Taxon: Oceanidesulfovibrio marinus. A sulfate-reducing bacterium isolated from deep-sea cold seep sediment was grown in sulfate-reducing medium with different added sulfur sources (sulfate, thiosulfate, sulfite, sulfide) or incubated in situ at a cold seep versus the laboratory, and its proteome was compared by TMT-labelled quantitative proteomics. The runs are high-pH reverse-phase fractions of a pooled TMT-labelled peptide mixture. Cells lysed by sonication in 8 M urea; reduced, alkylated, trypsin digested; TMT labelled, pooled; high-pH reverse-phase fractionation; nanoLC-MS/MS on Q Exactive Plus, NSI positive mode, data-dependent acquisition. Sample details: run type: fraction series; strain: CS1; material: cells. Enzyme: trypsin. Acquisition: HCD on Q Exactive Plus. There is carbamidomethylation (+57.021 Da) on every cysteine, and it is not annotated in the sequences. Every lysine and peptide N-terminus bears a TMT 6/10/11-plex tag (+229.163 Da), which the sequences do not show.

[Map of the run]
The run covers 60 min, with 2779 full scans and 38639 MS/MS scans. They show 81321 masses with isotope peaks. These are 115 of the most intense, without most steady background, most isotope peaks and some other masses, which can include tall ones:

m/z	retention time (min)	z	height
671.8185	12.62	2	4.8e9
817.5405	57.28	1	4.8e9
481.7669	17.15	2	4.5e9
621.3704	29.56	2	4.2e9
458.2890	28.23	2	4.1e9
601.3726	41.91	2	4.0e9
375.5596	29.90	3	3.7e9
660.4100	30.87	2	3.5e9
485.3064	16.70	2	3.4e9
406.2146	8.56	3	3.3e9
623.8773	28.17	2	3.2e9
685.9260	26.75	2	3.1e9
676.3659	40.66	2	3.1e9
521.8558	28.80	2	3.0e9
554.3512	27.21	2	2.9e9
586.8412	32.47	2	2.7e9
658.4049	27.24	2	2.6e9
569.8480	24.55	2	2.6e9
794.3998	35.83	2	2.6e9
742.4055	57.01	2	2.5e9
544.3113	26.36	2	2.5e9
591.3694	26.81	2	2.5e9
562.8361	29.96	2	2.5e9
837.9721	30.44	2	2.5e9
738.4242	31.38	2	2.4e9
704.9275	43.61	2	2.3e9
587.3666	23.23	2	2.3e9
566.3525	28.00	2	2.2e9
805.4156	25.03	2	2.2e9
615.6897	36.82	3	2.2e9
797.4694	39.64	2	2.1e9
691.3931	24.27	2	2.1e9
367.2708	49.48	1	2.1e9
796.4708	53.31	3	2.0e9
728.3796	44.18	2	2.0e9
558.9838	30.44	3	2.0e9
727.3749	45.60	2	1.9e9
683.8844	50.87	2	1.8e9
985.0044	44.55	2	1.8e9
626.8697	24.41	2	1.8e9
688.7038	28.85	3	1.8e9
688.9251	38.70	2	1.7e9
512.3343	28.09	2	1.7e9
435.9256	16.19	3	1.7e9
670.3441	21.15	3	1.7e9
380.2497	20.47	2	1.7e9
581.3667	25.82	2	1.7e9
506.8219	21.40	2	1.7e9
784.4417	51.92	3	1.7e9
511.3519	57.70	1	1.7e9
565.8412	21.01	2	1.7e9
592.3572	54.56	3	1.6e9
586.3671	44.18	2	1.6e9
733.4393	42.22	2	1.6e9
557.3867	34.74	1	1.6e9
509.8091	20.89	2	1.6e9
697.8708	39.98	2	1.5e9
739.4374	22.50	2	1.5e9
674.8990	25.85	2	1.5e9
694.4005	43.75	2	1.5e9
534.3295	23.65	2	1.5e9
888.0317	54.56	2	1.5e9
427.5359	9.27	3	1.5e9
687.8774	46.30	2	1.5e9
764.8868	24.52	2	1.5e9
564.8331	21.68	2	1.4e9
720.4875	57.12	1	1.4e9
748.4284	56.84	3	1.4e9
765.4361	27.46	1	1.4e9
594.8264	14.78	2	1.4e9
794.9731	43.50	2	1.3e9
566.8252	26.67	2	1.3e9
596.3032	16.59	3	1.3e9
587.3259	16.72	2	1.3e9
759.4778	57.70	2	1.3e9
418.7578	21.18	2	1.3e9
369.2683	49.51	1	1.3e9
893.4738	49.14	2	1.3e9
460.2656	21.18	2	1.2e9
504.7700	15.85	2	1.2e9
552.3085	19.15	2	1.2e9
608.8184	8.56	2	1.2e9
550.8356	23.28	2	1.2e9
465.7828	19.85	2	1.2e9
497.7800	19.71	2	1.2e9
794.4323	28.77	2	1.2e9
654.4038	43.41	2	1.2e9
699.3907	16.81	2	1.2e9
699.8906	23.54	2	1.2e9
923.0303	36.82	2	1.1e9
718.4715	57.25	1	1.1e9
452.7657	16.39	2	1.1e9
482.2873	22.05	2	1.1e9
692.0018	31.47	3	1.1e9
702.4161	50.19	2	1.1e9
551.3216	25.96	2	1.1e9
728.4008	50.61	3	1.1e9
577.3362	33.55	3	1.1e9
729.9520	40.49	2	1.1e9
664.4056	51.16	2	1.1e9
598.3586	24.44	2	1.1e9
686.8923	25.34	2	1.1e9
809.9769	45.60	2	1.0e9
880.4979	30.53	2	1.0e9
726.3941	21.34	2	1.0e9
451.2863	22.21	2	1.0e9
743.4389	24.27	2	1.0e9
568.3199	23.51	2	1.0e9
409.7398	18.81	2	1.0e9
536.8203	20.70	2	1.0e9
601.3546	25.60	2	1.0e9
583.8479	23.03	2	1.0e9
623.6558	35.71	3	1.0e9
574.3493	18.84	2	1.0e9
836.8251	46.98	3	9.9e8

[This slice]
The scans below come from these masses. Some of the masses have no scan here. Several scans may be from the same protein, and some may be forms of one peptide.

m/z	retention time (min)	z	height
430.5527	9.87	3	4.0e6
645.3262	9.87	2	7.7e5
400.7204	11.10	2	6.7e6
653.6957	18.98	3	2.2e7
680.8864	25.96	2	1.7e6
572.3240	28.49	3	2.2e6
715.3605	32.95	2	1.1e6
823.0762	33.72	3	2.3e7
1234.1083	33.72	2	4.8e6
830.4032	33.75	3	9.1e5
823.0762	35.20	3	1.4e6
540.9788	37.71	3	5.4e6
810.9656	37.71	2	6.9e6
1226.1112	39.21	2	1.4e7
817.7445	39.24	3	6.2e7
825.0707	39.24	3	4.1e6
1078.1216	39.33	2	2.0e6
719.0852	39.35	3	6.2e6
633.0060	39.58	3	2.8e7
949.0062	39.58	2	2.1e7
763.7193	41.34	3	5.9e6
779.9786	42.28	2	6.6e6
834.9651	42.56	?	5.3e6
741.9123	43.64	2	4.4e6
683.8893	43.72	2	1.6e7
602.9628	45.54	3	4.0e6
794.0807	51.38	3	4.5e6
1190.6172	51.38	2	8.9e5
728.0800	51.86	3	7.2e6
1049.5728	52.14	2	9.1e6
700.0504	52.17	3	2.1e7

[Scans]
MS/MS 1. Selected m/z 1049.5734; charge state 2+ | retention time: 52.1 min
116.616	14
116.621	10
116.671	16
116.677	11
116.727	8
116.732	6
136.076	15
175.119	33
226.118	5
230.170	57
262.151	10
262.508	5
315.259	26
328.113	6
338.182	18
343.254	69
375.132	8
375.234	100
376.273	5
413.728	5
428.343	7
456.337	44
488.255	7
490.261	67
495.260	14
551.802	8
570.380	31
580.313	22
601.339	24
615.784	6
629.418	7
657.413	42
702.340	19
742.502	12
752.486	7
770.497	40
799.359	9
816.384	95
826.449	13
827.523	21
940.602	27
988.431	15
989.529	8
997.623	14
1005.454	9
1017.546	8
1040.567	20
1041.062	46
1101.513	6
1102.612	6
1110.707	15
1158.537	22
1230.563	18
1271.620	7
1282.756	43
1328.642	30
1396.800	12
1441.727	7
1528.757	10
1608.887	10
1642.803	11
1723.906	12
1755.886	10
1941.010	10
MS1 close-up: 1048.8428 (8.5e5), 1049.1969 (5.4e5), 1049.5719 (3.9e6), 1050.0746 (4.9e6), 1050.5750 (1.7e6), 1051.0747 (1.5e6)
Suggested sequence: LLNSIGLGLGDNPDDLSR
Reliability: very high, 99%
Annotation:
- 375.23: y3
- 816.38: y7
- 343.25: b1
- 490.26: y4
- 230.17: cleaved tag
- 1041.06: precursor-NH3++
- 456.34: b2
- 1282.76: b11
- 657.41: b4
- 770.50: b5
- 175.12: y1
- 570.38: b3
- 1328.64: y13
- 940.60: b7
- 315.26: a1
- 1158.54: y11
- 827.52: b6
- 1040.57: precursor-H2O++
- 702.34: y6
- 1110.71: b9
- 988.43: y9
- 997.62: b8
- 1723.91: b15
- 1396.80: b12
- 742.50: a5
- 1642.80: y16
- 1755.89: y17
- 262.15: y2
- 1608.89: b14
- 1528.76: y15
- 799.36: y7-NH3
- 752.49: b5-H2O
- 1271.62: y12
- 1441.73: y14
- 629.42: a4
- 428.34: a2
- 328.11: internal PDD
- 1101.51: y10

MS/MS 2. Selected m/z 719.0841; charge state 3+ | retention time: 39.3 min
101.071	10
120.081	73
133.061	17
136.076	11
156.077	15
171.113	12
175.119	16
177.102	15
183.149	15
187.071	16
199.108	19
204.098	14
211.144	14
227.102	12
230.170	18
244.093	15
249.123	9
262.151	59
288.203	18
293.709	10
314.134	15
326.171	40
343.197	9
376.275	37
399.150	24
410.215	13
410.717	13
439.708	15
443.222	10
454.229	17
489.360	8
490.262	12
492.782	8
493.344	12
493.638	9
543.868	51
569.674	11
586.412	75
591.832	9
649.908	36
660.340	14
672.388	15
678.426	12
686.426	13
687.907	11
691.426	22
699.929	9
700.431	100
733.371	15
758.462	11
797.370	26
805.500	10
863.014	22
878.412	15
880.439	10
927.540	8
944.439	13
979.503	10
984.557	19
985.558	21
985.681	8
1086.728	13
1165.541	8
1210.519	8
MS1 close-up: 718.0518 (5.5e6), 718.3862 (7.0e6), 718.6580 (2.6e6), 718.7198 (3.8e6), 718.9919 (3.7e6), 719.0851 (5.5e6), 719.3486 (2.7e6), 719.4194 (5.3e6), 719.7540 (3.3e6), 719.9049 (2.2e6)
Suggested sequence: KVVTVTPDTPLDQVAN
Reliability: very high, 99%
Annotation:
- 700.43: b9++
- 543.87: b6++
- 326.17: internal PLD
- 649.91: b8++
- 691.43: b9-H2O++
- 863.01: b12++
- 230.17: cleaved tag
- 454.23: internal PLDQ
- 133.06: y1
- 187.07: y2-NH3
- 314.13: internal TPD
- 204.10: y2
- 1086.73: b6
- 493.34: b5++
- 101.07: Imm-Q
- 805.50: b11++
- 985.68: b5

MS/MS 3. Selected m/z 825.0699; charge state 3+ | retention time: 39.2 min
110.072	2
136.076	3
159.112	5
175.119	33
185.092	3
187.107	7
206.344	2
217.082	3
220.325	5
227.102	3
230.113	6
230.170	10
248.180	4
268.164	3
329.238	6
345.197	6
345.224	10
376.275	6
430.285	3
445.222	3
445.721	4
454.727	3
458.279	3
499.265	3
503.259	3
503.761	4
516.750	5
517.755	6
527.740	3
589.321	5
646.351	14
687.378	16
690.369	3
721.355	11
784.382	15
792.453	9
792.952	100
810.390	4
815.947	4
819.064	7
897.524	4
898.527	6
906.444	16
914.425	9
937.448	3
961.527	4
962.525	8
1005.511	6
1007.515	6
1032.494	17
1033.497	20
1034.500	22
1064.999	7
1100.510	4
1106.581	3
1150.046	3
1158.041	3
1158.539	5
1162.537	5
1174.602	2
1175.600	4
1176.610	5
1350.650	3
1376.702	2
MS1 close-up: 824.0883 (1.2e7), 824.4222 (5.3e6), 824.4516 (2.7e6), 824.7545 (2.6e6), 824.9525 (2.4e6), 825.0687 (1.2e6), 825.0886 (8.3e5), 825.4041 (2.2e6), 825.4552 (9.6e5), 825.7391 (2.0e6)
Suggested sequence: DIMTTDVVSVEPSSDTAEAVR + a sodium ion in place of a proton (+21.982 Da) (site open)
Reliability: high, 90%
Annotation:
- 175.12: y1
- 1034.50: y10 13C2
- 1033.50: y10 13C
- 1032.49: y10
- 906.44: b6
- 784.38: y15++
- 646.35: y6
- 230.17: cleaved tag
- 345.22: y3
- 819.06: precursor-H2O+++
- 1065.00: y20++
- 345.20: b1
- 1005.51: b7
- 516.75: y10++
- 589.32: b3
- 430.29: a2
- 690.37: b4
- 458.28: b2

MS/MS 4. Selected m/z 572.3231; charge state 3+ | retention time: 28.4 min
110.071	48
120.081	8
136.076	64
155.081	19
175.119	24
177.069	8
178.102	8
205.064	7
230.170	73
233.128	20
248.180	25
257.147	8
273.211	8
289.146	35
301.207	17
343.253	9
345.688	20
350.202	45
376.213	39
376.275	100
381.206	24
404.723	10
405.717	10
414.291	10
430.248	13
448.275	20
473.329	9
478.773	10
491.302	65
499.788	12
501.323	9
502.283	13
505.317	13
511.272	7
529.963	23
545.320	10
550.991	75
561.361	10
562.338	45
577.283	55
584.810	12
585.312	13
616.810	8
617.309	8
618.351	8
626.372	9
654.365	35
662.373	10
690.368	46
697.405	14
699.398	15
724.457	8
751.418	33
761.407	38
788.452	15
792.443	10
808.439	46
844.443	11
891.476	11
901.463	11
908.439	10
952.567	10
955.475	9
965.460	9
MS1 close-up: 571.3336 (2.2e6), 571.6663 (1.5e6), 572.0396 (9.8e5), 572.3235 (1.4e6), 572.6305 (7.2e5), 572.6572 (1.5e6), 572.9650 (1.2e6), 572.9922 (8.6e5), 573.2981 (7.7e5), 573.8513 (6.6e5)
Suggested sequence: GLM(ox)ALGVEHGEK
Reliability: very high, 99%
Annotation:
- 376.28: y1
- 550.99: precursor-CH4SO+++
- 230.17: cleaved tag
- 110.07: Imm-H
- 562.34: y3
- 350.20: y4++
- 788.45: b6
- 699.40: y4
- 505.32: y2
- 405.72: y5-H2O++
- 952.57: b8-CH4SO
- 724.46: b6-CH4SO
- 618.35: b4

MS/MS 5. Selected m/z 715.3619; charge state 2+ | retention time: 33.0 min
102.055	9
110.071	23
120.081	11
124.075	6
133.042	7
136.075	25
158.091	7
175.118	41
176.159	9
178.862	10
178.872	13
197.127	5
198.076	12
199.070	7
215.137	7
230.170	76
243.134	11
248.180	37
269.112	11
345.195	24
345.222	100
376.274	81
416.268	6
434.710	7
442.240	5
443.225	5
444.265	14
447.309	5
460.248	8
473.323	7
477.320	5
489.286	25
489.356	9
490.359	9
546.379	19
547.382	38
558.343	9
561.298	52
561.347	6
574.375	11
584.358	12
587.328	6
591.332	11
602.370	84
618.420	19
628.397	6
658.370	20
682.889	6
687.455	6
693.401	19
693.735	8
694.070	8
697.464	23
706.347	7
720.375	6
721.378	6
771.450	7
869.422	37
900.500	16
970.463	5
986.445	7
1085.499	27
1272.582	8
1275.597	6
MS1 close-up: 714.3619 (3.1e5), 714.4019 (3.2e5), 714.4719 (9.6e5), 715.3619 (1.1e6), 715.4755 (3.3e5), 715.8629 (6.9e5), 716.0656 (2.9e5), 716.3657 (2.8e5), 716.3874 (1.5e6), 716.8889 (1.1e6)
Suggested sequence: DVFYDTDGIR
Reliability: very high, 99%
Annotation:
- 345.22: y3
- 230.17: cleaved tag
- 561.30: y5
- 175.12: y1
- 869.42: b5
- 1085.50: b7
- 136.08: Imm-Y
- 345.20: b1
- 444.27: b2
- 120.08: Imm-F
- 591.33: b3
- 460.25: y4
- 706.35: precursor-H2O++
- 986.45: y8
- 158.09: y1-NH3
- 416.27: a2
- 442.24: y4-H2O
- 443.23: y4-NH3
- 970.46: b6

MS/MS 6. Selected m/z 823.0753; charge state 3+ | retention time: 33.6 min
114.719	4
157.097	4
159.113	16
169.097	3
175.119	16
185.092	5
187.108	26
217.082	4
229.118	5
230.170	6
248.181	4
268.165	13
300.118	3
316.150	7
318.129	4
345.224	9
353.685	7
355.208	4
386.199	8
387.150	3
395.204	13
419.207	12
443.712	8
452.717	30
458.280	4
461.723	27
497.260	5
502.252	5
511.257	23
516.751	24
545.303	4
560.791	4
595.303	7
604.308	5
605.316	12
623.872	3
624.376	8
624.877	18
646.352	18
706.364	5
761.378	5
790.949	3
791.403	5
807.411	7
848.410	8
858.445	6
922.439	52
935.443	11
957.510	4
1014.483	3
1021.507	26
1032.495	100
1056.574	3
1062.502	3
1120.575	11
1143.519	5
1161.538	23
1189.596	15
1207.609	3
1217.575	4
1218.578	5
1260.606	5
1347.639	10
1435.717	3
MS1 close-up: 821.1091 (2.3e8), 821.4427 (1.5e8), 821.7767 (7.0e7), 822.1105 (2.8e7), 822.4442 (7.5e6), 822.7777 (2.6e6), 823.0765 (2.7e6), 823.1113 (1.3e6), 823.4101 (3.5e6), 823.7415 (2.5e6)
Against scan 3, the neutral mass is about 5.98 Da lighter. Shared peaks include scan 3's b2, y1, y3, y6, y10 and y10++.
Suggested sequence: DIM(ox)TTDVVSVEPSSDTAEAVR
Reliability: very high, 99%
Annotation:
- 1032.50: y10
- 922.44: b6
- 1021.51: b7
- 187.11: internal VS
- 516.75: y10++
- 1161.54: y11
- 646.35: y6
- 175.12: y1
- 159.11: internal VS-CO
- 1189.60: b9-H2O
- 605.32: b3
- 1120.58: b8
- 935.44: y9
- 1347.64: y13
- 345.22: y3
- 848.41: y8
- 316.15: internal TDV
- 807.41: b5
- 858.45: b6-CH4SO
- 230.17: cleaved tag
- 1260.61: y12
- 706.36: b4
- 185.09: internal PS
- 761.38: y7
- 1143.52: y11-H2O
- 229.12: internal VE
- 545.30: y5
- 217.08: internal TD
- 157.10: internal PS-CO
- 957.51: b7-CH4SO
- 458.28: b2
- 318.13: internal TTD
- 387.15: internal PSSD
- 1435.72: b11
- 1014.48: y10-H2O
- 1056.57: b8-CH4SO
- 169.10: internal VS-H2O
- 300.12: internal TTD-H2O
- 1207.61: b9

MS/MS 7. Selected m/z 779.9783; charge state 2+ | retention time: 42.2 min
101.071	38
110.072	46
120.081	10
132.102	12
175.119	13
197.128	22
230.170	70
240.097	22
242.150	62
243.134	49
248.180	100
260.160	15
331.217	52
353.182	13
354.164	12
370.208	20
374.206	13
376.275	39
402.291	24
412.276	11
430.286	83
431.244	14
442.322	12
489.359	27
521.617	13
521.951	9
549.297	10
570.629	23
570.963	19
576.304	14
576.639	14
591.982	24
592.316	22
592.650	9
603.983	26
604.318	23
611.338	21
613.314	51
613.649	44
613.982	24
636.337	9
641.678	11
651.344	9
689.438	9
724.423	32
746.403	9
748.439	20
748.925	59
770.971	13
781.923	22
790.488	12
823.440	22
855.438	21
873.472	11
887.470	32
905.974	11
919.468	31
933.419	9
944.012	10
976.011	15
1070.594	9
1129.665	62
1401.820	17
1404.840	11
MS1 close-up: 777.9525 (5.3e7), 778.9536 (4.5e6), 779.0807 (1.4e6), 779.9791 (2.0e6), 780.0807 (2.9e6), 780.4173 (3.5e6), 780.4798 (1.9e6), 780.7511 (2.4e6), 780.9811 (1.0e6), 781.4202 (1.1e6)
Suggested sequence: TVPELTAELK
Reliability: very high, 99%
Annotation:
- 430.29: b2
- 230.17: cleaved tag
- 1129.67: y8
- 331.22: b1
- 376.28: y1
- 489.36: y2
- 402.29: a2
- 770.97: precursor-H2O++
- 790.49: y5
- 412.28: b2-H2O
- 689.44: y4
- 1070.59: b8

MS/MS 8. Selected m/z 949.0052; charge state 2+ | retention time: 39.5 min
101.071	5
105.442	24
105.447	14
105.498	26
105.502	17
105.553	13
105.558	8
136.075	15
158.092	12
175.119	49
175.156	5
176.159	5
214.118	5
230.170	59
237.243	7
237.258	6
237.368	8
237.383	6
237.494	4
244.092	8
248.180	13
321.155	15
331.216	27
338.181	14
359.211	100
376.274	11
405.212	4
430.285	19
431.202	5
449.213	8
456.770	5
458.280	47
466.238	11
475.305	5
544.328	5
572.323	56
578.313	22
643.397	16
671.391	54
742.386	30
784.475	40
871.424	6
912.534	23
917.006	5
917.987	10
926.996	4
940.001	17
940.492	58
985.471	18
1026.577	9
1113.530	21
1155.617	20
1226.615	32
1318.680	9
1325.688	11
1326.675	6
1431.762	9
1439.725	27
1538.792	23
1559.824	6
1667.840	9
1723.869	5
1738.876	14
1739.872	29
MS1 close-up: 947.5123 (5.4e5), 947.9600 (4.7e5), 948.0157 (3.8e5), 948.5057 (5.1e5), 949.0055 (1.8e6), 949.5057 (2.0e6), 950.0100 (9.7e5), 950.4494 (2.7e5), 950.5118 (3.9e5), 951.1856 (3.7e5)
Suggested sequence: EVNVLQNEYLQYR
Reliability: very high, 99%
Annotation:
- 359.21: b1
- 230.17: cleaved tag
- 940.49: precursor-NH3++
- 572.32: b3
- 671.39: b4
- 175.12: y1
- 458.28: b2
- 784.48: b5
- 1226.62: y9
- 742.39: y5
- 331.22: a1
- 1439.73: y11
- 912.53: b6
- 1538.79: y12
- 1113.53: y8
- 1155.62: b8
- 430.29: a2
- 985.47: y7
- 940.00: precursor-H2O++
- 643.40: a4
- 321.16: y2-NH3
- 136.08: Imm-Y
- 338.18: y2
- 158.09: y1-NH3
- 1325.69: y10
- 466.24: y3
- 1318.68: b9
- 1026.58: b7
- 1431.76: b10
- 244.09: internal NE
- 449.21: y3-NH3
- 871.42: y6
- 1559.82: b11
- 101.07: Imm-Q
- 214.12: internal VN
- 544.33: a3
- 405.21: internal YLQ

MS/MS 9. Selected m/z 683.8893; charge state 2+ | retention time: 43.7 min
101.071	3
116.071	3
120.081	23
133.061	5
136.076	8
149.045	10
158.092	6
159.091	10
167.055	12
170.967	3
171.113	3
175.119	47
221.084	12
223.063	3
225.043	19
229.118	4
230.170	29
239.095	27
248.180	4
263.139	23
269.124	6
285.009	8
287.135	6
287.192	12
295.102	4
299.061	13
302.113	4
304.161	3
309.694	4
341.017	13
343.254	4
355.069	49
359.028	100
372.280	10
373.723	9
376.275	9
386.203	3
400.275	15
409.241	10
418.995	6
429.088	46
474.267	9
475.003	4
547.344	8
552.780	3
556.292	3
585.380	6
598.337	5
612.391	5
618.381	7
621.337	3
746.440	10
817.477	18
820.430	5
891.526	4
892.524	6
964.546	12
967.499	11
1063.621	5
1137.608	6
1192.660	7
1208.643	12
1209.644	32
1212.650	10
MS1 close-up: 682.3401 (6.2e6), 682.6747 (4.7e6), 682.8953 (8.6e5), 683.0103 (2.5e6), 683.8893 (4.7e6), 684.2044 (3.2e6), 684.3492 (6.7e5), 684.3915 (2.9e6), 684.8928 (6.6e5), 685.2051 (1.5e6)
Suggested sequence: GIFAQAFVER
Reliability: very high, 99%
Annotation:
- 175.12: y1
- 230.17: cleaved tag
- 120.08: Imm-F
- 817.48: b6
- 400.28: b2
- 964.55: b7
- 287.19: b1
- 967.50: y8
- 372.28: a2
- 746.44: b5
- 547.34: b3
- 618.38: b4
- 1192.66: b9
- 287.14: y2-NH3
- 158.09: y1-NH3
- 820.43: y7
- 1063.62: b8
- 101.07: Imm-Q
- 304.16: y2
- 386.20: y3-NH3
- 621.34: y5

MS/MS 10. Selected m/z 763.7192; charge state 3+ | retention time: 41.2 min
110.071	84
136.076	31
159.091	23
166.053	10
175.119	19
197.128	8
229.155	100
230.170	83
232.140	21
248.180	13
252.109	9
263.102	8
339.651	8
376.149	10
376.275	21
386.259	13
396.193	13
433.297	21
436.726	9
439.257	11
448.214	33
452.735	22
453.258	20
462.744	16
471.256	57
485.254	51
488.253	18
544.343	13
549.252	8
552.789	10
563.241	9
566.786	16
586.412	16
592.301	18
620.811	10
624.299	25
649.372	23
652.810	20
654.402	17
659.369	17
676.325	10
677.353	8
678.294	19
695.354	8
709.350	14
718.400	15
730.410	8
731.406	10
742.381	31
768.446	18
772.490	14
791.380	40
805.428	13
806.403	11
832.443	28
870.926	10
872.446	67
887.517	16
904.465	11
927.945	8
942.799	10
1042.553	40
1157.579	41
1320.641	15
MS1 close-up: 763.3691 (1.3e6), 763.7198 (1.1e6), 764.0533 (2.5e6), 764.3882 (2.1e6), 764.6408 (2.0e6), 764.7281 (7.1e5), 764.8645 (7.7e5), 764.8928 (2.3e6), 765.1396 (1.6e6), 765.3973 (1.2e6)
Suggested sequence: LM(ox)LDNHYN(deam)GLPVIDSEGR
Reliability: very high, 99%
Annotation:
- 110.07: Imm-H
- 230.17: cleaved tag
- 872.45: y8
- 485.25: b6++
- 1157.58: y11
- 1042.55: y10
- 448.21: y4
- 742.38: precursor-CH4SO+++
- 136.08: Imm-Y
- 832.44: b5
- 624.30: b8++
- 232.14: y2
- 652.81: b9++
- 175.12: y1
- 768.45: b5-CH4SO
- 654.40: b4-CH4SO
- 566.79: b7++
- 718.40: b4
- 1320.64: y12
- 709.35: b10++
- 676.33: y6
- 436.73: y8++
- 563.24: y5

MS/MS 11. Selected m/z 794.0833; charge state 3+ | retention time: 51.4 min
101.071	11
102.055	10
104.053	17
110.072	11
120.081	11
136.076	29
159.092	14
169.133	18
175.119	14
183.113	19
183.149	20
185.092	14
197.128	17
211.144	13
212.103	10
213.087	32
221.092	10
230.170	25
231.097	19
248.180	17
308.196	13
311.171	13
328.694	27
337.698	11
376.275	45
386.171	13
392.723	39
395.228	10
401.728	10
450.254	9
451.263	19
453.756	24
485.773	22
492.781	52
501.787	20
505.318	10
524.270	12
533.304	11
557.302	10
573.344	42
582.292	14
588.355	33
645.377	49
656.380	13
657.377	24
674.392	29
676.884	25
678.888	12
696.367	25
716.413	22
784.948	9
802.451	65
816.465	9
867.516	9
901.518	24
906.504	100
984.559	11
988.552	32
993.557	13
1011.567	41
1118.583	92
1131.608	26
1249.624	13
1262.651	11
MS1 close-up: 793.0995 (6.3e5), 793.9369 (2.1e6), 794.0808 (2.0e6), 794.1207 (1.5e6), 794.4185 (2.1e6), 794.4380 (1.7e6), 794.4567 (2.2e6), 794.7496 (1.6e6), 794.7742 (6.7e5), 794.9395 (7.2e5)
Suggested sequence: ETLTQVTEMPDPIYSALSR
Reliability: very high, 99%
Annotation:
- 906.50: y8
- 1118.58: y10
- 802.45: b5
- 573.34: b3
- 674.39: b4
- 136.08: Imm-Y
- 1131.61: b8
- 696.37: y6
- 230.17: cleaved tag
- 901.52: b6
- 453.76: y8++
- 104.05: Imm-M
- 175.12: y1
- 656.38: b4-H2O
- 1249.62: y11
- 984.56: b7-H2O
- 1262.65: b9
- 101.07: Imm-Q
- 533.30: y5
- 102.06: Imm-E

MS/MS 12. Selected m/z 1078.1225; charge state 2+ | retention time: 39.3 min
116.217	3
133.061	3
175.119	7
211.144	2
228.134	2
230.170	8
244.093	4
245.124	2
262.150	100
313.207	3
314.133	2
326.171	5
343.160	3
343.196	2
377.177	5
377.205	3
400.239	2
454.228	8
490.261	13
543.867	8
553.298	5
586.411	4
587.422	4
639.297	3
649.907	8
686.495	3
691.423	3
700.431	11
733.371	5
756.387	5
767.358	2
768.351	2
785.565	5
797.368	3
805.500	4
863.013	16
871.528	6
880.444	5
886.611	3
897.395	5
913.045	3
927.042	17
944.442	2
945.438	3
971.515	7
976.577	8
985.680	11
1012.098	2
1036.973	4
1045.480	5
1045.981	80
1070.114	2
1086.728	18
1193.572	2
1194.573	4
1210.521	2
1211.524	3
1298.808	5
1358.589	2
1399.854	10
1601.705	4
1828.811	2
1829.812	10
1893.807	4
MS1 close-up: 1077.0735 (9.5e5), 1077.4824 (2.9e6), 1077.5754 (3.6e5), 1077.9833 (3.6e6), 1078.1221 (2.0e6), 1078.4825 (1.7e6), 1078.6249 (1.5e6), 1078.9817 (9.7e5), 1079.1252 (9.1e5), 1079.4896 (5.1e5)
The same neutral mass as scan 2, in a different charge state and at about the same time. Shared peaks include scan 2's b5, b6, b8++, b9++, b11++, b12++ and y1.
Suggested sequence: KVVTVTPDTPLDQVAN
Reliability: very high, 99%
Annotation:
- 1086.73: b6
- 927.04: b13++
- 863.01: b12++
- 700.43: b9++
- 985.68: b5
- 1399.85: b9
- 649.91: b8++
- 454.23: internal PLDQ
- 976.58: b14++
- 230.17: cleaved tag
- 326.17: internal PLD
- 1298.81: b8
- 785.57: b3
- 553.30: internal PLDQV
- 756.39: y7
- 587.42: b1
- 805.50: b11++
- 686.50: b2
- 343.16: internal DQV
- 639.30: internal PDTPLD
- 886.61: b4
- 133.06: y1
- 691.42: b9-H2O++
- 1012.10: b15++
- 314.13: internal TPD

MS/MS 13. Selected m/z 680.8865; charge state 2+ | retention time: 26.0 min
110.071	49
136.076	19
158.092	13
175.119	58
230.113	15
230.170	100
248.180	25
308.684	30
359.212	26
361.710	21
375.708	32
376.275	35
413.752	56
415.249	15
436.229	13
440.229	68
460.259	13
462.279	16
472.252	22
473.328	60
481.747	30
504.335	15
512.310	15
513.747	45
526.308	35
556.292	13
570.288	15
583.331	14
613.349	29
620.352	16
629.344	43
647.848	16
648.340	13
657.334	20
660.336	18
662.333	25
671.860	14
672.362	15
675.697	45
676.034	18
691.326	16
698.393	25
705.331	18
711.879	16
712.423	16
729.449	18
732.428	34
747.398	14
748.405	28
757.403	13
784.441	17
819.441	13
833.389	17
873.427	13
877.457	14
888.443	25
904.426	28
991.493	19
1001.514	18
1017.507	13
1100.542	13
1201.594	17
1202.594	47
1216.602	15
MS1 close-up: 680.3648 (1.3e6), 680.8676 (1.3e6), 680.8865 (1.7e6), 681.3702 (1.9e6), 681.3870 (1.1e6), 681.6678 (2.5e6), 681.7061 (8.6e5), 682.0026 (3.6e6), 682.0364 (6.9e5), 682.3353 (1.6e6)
Suggested sequence: GNLDGAMPK
Reliability: high, 95%
Annotation:
- 230.17: cleaved tag
- 473.33: y2
- 629.34: b4
- 376.28: y1
- 732.43: y5
- 888.44: b7
- 757.40: b6

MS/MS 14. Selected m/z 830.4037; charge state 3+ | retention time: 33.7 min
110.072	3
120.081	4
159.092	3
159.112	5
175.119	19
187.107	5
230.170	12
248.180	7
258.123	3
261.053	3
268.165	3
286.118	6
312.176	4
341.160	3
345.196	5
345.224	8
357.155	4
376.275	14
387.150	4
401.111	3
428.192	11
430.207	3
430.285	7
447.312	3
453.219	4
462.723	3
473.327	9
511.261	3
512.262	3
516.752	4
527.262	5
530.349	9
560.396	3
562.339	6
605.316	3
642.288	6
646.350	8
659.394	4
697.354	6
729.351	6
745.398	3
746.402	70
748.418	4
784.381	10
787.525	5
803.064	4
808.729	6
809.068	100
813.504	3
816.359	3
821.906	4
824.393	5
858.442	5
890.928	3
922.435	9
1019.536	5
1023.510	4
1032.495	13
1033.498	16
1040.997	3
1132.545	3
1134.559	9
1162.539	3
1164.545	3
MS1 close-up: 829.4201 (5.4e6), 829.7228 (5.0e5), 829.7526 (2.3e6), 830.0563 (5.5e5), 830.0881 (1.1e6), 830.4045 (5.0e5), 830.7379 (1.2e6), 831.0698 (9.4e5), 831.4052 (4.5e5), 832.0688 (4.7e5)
Suggested sequence: DIM(ox)TTDVVSVEPSSDTAEAVR with a sodium ion in place of a proton (+21.982 Da) (unlocalised)
Reliability: low, 40%
Annotation:
- 809.07: precursor-CH4SO+++
- 175.12: y1
- 1033.50: y10 13C
- 1032.50: y10
- 230.17: cleaved tag
- 784.38: y15++
- 922.44: b6
- 646.35: y6
- 345.22: y3
- 430.29: a2
- 858.44: b6-CH4SO
- 824.39: precursor-H2O+++
- 345.20: b1
- 516.75: y10++
- 605.32: b3

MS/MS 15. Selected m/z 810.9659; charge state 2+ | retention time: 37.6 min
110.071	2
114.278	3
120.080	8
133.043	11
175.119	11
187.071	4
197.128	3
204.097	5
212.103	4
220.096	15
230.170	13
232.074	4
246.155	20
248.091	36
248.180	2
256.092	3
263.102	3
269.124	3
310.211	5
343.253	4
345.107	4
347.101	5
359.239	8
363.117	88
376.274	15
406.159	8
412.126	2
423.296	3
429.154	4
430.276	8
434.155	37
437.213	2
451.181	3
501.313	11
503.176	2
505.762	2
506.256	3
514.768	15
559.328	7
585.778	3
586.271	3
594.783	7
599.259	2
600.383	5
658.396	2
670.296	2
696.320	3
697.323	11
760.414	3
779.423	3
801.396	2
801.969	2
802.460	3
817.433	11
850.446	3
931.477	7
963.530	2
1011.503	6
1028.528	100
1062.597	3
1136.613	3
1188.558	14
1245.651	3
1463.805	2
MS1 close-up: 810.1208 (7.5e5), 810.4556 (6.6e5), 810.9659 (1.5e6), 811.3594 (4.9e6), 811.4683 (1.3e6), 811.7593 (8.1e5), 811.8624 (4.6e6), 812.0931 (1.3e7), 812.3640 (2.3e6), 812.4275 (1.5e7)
Suggested sequence: LTDVLSNSADK
Reliability: high, 90%
Annotation:
- 376.27: y1
- 230.17: cleaved tag
- 559.33: b3
- 343.25: b1
- 1245.65: b10
- 1062.60: y8
- 850.45: y6
- 658.40: b4
- 963.53: y7

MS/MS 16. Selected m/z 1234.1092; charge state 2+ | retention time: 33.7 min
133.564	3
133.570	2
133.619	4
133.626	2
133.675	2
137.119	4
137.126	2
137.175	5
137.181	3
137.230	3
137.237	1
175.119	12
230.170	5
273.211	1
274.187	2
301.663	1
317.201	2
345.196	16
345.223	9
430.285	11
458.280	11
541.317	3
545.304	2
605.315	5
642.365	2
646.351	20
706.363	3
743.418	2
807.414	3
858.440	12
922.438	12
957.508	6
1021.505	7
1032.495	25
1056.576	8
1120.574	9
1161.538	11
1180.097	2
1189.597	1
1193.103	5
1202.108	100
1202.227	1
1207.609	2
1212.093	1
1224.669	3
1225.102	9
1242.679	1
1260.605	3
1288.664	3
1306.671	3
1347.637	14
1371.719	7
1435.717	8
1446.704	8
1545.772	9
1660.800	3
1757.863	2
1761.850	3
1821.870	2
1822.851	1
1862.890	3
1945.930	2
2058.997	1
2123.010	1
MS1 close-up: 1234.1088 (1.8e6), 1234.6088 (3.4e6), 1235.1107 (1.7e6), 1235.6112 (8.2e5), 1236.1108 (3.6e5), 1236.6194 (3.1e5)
The same neutral mass as scan 6, in a different charge state and at about the same time. Recurring here: that scan's y1, y3, y5, y6, y10, y11, y12 and y13.
Suggested sequence: DIM(ox)TTDVVSVEPSSDTAEAVR
Reliability: very high, 99%
Annotation:
- 1202.11: precursor-CH4SO++
- 1032.50: y10
- 646.35: y6
- 345.20: b1
- 1347.64: y13
- 175.12: y1
- 922.44: b6
- 858.44: b6-CH4SO
- 430.29: a2
- 1161.54: y11
- 458.28: b2
- 1225.10: precursor-H2O++
- 345.22: y3
- 1545.77: y15
- 1120.57: b8
- 1435.72: b11
- 1446.70: y14
- 1056.58: b8-CH4SO
- 1371.72: b11-CH4SO
- 1021.51: b7
- 957.51: b7-CH4SO
- 230.17: cleaved tag
- 605.32: b3
- 541.32: b3-CH4SO
- 1288.66: b10-H2O
- 706.36: b4
- 1260.61: y12
- 807.41: b5
- 1660.80: y16
- 1306.67: b10
- 1761.85: y17
- 1862.89: y18
- 1207.61: b9
- 545.30: y5
- 1821.87: b15
- 642.37: b4-CH4SO
- 1945.93: y19-CH4SO
- 317.20: a1
- 1757.86: b15-CH4SO
- 274.19: y2
- 1242.68: b10-CH4SO
- 2059.00: b18-CH4SO
- 1189.60: b9-H2O

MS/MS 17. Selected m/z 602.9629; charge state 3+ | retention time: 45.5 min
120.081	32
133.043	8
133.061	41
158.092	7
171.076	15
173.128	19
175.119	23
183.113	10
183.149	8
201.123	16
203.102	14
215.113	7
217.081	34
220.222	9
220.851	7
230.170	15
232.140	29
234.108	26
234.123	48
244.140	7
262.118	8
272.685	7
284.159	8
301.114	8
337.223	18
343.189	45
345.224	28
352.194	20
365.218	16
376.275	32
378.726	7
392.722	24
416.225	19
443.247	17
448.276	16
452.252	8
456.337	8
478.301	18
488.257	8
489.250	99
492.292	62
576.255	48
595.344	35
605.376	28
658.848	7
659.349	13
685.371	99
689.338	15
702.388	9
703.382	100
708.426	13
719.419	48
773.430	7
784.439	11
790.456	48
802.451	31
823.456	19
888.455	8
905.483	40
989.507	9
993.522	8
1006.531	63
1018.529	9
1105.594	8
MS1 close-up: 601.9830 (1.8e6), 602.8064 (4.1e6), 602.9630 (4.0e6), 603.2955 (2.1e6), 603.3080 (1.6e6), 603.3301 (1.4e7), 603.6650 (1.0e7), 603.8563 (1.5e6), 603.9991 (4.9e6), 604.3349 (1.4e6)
Suggested sequence: no peptide assigned
A peptide near this m/z would explain some peaks: GSDITVTDANLFLGR/3 at m/z 603.33, with y1 175.12, y2 232.14, y3 345.22, b3 489.25, y4 492.29, y5 605.38, b5 703.38, y6 719.42, y7 790.46, b6 802.45, y8 905.48, y9 1006.53, b8 1018.53, y10 1105.59

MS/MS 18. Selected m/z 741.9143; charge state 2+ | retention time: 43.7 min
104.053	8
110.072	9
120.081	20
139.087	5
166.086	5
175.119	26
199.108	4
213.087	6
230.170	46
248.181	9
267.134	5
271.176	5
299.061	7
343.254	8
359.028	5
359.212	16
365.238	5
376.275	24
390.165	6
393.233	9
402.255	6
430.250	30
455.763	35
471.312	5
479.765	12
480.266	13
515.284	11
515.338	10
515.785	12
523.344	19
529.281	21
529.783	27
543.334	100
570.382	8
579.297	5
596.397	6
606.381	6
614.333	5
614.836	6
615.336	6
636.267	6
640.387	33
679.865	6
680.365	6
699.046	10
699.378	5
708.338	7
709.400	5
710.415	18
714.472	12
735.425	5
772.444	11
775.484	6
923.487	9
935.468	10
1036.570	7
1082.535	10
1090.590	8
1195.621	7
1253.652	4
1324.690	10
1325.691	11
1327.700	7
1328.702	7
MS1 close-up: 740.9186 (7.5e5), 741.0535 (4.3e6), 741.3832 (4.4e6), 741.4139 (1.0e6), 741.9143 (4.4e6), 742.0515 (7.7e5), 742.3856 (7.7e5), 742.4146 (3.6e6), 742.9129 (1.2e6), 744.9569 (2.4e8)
Suggested sequence: YGEEVGAFIIR
Reliability: high, 90%
Annotation:
- 230.17: cleaved tag
- 175.12: y1
- 120.08: Imm-F
- 1082.54: b8
- 935.47: b7
- 393.23: b1
- 1090.59: y10
- 1195.62: b9
- 708.34: b4
- 775.48: y7
- 271.18: y2-NH3
- 365.24: a1
- 579.30: b3

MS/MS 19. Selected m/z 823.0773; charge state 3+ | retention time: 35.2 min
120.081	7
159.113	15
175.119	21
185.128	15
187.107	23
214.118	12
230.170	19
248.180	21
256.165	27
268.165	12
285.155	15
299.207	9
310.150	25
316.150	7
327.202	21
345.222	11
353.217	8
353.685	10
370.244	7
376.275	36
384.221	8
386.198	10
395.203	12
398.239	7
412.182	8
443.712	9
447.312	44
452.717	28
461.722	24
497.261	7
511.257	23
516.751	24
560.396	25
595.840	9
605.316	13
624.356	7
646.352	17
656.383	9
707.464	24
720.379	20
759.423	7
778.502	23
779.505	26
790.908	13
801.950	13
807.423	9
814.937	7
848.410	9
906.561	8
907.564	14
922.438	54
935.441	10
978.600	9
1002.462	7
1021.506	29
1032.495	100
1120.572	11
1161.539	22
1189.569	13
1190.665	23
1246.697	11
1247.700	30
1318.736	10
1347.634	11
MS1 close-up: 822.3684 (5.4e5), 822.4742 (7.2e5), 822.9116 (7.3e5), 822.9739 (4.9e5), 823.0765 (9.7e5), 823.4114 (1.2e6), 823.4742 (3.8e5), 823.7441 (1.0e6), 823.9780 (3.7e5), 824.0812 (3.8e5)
Same precursor as scan 6, but 2 min later. Shared peaks include that scan's y3, y6, y8, y9, y10, y10++, y11 and y13.
Suggested sequence: DIM(ox)TTDVVSVEPSSDTAEAVR
Reliability: very high, 99%
Annotation:
- 1032.50: y10
- 922.44: b6
- 1021.51: b7
- 516.75: y10++
- 1161.54: y11
- 175.12: y1
- 230.17: cleaved tag
- 646.35: y6
- 605.32: b3
- 1120.57: b8
- 1347.63: y13
- 345.22: y3
- 935.44: y9
- 848.41: y8
- 316.15: internal TDV

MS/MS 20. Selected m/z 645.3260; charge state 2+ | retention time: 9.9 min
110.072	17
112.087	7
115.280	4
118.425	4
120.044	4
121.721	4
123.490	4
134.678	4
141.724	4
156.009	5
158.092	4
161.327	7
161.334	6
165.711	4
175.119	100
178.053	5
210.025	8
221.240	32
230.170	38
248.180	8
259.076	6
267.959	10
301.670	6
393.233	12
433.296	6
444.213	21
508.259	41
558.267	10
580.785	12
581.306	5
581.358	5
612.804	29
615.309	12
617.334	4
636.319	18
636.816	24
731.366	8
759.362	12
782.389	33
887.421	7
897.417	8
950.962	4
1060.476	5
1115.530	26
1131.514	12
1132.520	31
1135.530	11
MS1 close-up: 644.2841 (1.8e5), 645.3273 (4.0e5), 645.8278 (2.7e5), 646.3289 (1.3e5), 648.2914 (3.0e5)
Suggested sequence: YDGGHQLDR
Reliability: high, 95%
Annotation:
- 175.12: y1
- 508.26: b2
- 230.17: cleaved tag
- 782.39: y7
- 1115.53: b8
- 636.82: precursor-NH3++
- 444.21: b6++
- 636.32: precursor-H2O++
- 110.07: Imm-H
- 759.36: b5
- 393.23: b1
- 558.27: b8++
- 897.42: y8
- 731.37: a5
- 887.42: b6
- 112.09: Imm-R-NH3
- 158.09: y1-NH3

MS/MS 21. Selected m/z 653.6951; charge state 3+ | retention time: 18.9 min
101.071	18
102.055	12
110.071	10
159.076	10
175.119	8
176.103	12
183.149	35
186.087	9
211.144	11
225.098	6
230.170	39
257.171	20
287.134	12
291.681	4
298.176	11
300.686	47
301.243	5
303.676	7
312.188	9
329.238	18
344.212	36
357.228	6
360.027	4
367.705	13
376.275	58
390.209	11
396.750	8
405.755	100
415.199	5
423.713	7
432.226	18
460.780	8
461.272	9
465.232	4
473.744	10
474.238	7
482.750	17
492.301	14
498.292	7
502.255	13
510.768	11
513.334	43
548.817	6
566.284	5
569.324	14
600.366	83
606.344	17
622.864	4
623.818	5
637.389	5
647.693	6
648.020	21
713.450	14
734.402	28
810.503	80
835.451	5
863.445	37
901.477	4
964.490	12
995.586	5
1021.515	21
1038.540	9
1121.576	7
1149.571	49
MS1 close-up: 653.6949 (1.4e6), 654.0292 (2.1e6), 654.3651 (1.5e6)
Suggested sequence: VYNQETGQPISHK
Reliability: very high, 99%
Annotation:
- 405.76: y5++
- 600.37: y3
- 810.50: y5
- 376.28: y1
- 1149.57: b8
- 300.69: y3++
- 513.33: y2
- 230.17: cleaved tag
- 863.45: b5
- 183.15: internal PI-CO
- 734.40: b4
- 648.02: precursor-NH3+++
- 1021.52: b7
- 257.17: y2++
- 329.24: b1
- 101.07: Imm-Q
- 606.34: b3
- 713.45: y4
- 492.30: b2
- 102.06: Imm-E
- 964.49: b6
- 287.13: internal TGQ
- 298.18: internal PIS
- 211.14: internal PI
- 110.07: Imm-H
- 159.08: internal TG
- 461.27: y6-NH3++
- 186.09: internal GQ
- 396.75: y5-H2O++
- 460.78: y6-H2O++
- 1121.58: a8
- 498.29: y7++
- 647.69: precursor-H2O+++
- 548.82: y8++
- 225.10: internal SH
- 357.23: y4++
- 301.24: a1
- 835.45: a5
- 995.59: y7
- 291.68: y3-H2O++

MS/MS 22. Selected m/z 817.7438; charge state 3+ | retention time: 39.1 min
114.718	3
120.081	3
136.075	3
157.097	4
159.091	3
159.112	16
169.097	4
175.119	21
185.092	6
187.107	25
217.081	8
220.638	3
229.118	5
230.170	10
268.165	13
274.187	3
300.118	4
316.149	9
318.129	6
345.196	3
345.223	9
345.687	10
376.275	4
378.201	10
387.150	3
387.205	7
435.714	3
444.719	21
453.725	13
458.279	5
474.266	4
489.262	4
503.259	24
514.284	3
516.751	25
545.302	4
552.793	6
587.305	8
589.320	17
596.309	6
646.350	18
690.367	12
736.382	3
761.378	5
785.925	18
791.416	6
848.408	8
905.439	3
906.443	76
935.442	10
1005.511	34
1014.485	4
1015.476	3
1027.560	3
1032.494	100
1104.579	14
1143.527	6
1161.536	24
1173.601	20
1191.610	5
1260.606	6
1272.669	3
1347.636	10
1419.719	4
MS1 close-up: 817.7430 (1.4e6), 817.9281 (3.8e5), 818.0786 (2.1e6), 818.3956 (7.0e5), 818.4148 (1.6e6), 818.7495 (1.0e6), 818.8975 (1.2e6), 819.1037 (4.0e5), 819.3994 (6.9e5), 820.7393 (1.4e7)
Compared with scan 16, the neutral mass is about 15.99 Da lighter. The peaks in common include that scan's y2, y3, y5, y6, y10, y11, y12 and y13. Shifted by that mass: scan 16's b3 to 589.32, b4 to 690.37, b5 to 791.42, b6 to 906.44, b7 to 1005.51.
Suggested sequence: DIMTTDVVSVEPSSDTAEAVR
Reliability: very high, 99%
Annotation:
- 1032.49: y10
- 906.44: b6
- 1005.51: b7
- 187.11: internal VS
- 516.75: y10++
- 1161.54: y11
- 175.12: y1
- 1173.60: b9-H2O
- 646.35: y6
- 589.32: b3
- 159.11: internal VS-CO
- 1104.58: b8
- 690.37: b4
- 935.44: y9
- 1347.64: y13
- 230.17: cleaved tag
- 345.22: y3
- 316.15: internal TDV
- 848.41: y8
- 217.08: internal TD
- 791.42: b5
- 1260.61: y12
- 1143.53: y11-H2O
- 185.09: internal PS
- 318.13: internal TTD
- 229.12: internal VE
- 458.28: b2
- 761.38: y7
- 1191.61: b9
- 545.30: y5
- 169.10: internal VS-H2O
- 157.10: internal PS-CO
- 300.12: internal TTD-H2O
- 1419.72: b11
- 1014.49: y10-H2O
- 474.27: y4
- 387.15: internal PSSD
- 274.19: y2
- 345.20: b1
- 1272.67: b10-H2O
- 1015.48: y10-NH3

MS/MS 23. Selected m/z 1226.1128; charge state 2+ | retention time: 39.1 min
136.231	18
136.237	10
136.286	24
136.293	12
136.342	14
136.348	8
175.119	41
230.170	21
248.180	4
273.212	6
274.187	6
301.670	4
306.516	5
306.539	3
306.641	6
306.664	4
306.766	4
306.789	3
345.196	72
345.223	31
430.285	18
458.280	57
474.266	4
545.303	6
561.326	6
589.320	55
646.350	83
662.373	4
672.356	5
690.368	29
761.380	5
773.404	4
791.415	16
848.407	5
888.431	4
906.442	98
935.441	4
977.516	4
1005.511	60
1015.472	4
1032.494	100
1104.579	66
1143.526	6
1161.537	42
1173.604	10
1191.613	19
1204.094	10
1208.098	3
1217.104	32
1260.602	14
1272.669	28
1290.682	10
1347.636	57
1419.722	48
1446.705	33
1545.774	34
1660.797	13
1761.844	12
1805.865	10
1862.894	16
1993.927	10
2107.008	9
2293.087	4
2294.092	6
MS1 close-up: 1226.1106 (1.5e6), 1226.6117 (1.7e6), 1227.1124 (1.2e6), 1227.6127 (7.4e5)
Same neutral mass as scan 22, in a different charge state and at about the same time. The peaks in common include that scan's y6, y7, y8, y9, y10, y11, y12 and y13.
Suggested sequence: DIMTTDVVSVEPSSDTAEAVR
Reliability: very high, 99%
Annotation:
- 1032.49: y10
- 906.44: b6
- 646.35: y6
- 345.20: b1
- 1104.58: b8
- 1005.51: b7
- 458.28: b2
- 1347.64: y13
- 589.32: b3
- 1419.72: b11
- 1161.54: y11
- 175.12: y1
- 1545.77: y15
- 1446.71: y14
- 1217.10: precursor-H2O++
- 345.22: y3
- 690.37: b4
- 1272.67: b10-H2O
- 230.17: cleaved tag
- 1191.61: b9
- 430.29: a2
- 791.42: b5
- 1862.89: y18
- 1260.60: y12
- 1660.80: y16
- 1761.84: y17
- 1993.93: y19
- 1290.68: b10
- 1805.87: b15
- 1173.60: b9-H2O
- 2107.01: b18
- 545.30: y5
- 561.33: a3
- 274.19: y2
- 1143.53: y11-H2O
- 761.38: y7
- 672.36: b4-H2O
- 848.41: y8
- 474.27: y4
- 662.37: a4
- 888.43: b6-H2O
- 935.44: y9
- 1015.47: y10-NH3
- 977.52: a7

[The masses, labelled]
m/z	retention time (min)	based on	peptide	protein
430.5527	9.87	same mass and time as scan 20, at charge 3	YDGGHQLDR	DUF1722 domain-containing protein (A0A6P1ZGQ4)
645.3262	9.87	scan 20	YDGGHQLDR	DUF1722 domain-containing protein (A0A6P1ZGQ4)
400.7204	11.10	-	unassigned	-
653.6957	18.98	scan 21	VYNQETGQPISHK	DUF1722 domain-containing protein (A0A6P1ZGQ4)
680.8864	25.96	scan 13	GNLDGAMPK	Uncharacterized protein (A0A6P1ZH86)
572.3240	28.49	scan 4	GLM(ox)ALGVEHGEK	AMP-binding protein (A0ABX6NLF6)
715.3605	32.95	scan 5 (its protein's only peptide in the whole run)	DVFYDTDGIR	Histone deacetylase (A0A6P1ZJ03) (rests on one peptide)
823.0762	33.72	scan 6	DIM(ox)TTDVVSVEPSSDTAEAVR	CBS domain-containing protein (A0A6P1ZIB9)
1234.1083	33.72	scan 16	DIM(ox)TTDVVSVEPSSDTAEAVR	CBS domain-containing protein (A0A6P1ZIB9)
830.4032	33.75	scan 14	DIM(ox)TTDVVSVEPSSDTAEAVR with a sodium ion in place of a proton (+21.982 Da) (unlocalised) (only a guess)	CBS domain-containing protein (A0A6P1ZIB9), if the peptide is right
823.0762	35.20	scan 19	DIM(ox)TTDVVSVEPSSDTAEAVR	CBS domain-containing protein (A0A6P1ZIB9)
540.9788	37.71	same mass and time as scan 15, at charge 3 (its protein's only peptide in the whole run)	LTDVLSNSADK	histidine kinase (A0A6P1ZCU0) (rests on one peptide)
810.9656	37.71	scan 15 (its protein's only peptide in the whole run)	LTDVLSNSADK	histidine kinase (A0A6P1ZCU0) (rests on one peptide)
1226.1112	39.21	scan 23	DIMTTDVVSVEPSSDTAEAVR	CBS domain-containing protein (A0A6P1ZIB9)
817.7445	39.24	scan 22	DIMTTDVVSVEPSSDTAEAVR	CBS domain-containing protein (A0A6P1ZIB9)
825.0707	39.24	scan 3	DIMTTDVVSVEPSSDTAEAVR plus a sodium ion in place of a proton (+21.982 Da), site not determined	CBS domain-containing protein (A0A6P1ZIB9)
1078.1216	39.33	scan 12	KVVTVTPDTPLDQVAN	CBS domain-containing protein (A0A6P1ZIB9)
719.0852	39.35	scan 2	KVVTVTPDTPLDQVAN	CBS domain-containing protein (A0A6P1ZIB9)
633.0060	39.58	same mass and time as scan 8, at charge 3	EVNVLQNEYLQYR	Uncharacterized protein (A0A6P1ZH86)
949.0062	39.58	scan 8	EVNVLQNEYLQYR	Uncharacterized protein (A0A6P1ZH86)
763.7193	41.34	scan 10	LM(ox)LDNHYN(deam)GLPVIDSEGR	CBS domain-containing protein (A0A6P1ZIB9)
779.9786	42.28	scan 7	TVPELTAELK	Uncharacterized protein (A0A6P1ZH86)
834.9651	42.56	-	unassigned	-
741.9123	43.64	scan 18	YGEEVGAFIIR	AMP-binding protein (A0ABX6NLF6)
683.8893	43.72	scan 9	GIFAQAFVER	DUF1722 domain-containing protein (A0A6P1ZGQ4)
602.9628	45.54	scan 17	unassigned	-
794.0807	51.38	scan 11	ETLTQVTEMPDPIYSALSR	Uncharacterized protein (A0A6P1ZH86)
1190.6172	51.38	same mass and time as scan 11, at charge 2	ETLTQVTEMPDPIYSALSR	Uncharacterized protein (A0A6P1ZH86)
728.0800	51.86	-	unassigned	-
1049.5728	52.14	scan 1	LLNSIGLGLGDNPDDLSR	Uncharacterized protein (A0A6P1ZH86)
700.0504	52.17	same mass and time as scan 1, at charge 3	LLNSIGLGLGDNPDDLSR	Uncharacterized protein (A0A6P1ZH86)

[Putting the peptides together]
- Scans 1, 7, 8, 11 and 13: 5 peptides of Uncharacterized protein (DQK91_16265, A0A6P1ZH86). These scans cover residues 128-137, 393-410, 532-540, 624-642 and 688-700 of its 793 residues.
- Scans 2, 3, 6, 10, 12, 16, 19, 22 and 23: 3 peptides of CBS domain-containing protein (DQK91_06750, A0A6P1ZIB9). These scans cover residues 6-44 and 101-116 of its 155 residues. Scan 14 may belong here too.
- Scans 4 and 18: 2 peptides of AMP-binding protein (E8L03_16670, A0ABX6NLF6). These scans cover residues 52-63 and 480-490 of its 550 residues.
- Scans 9, 20 and 21: 3 peptides of DUF1722 domain-containing protein (DQK91_11510, A0A6P1ZGQ4). These scans cover residues 29-37, 126-138 and 141-150 of its 327 residues.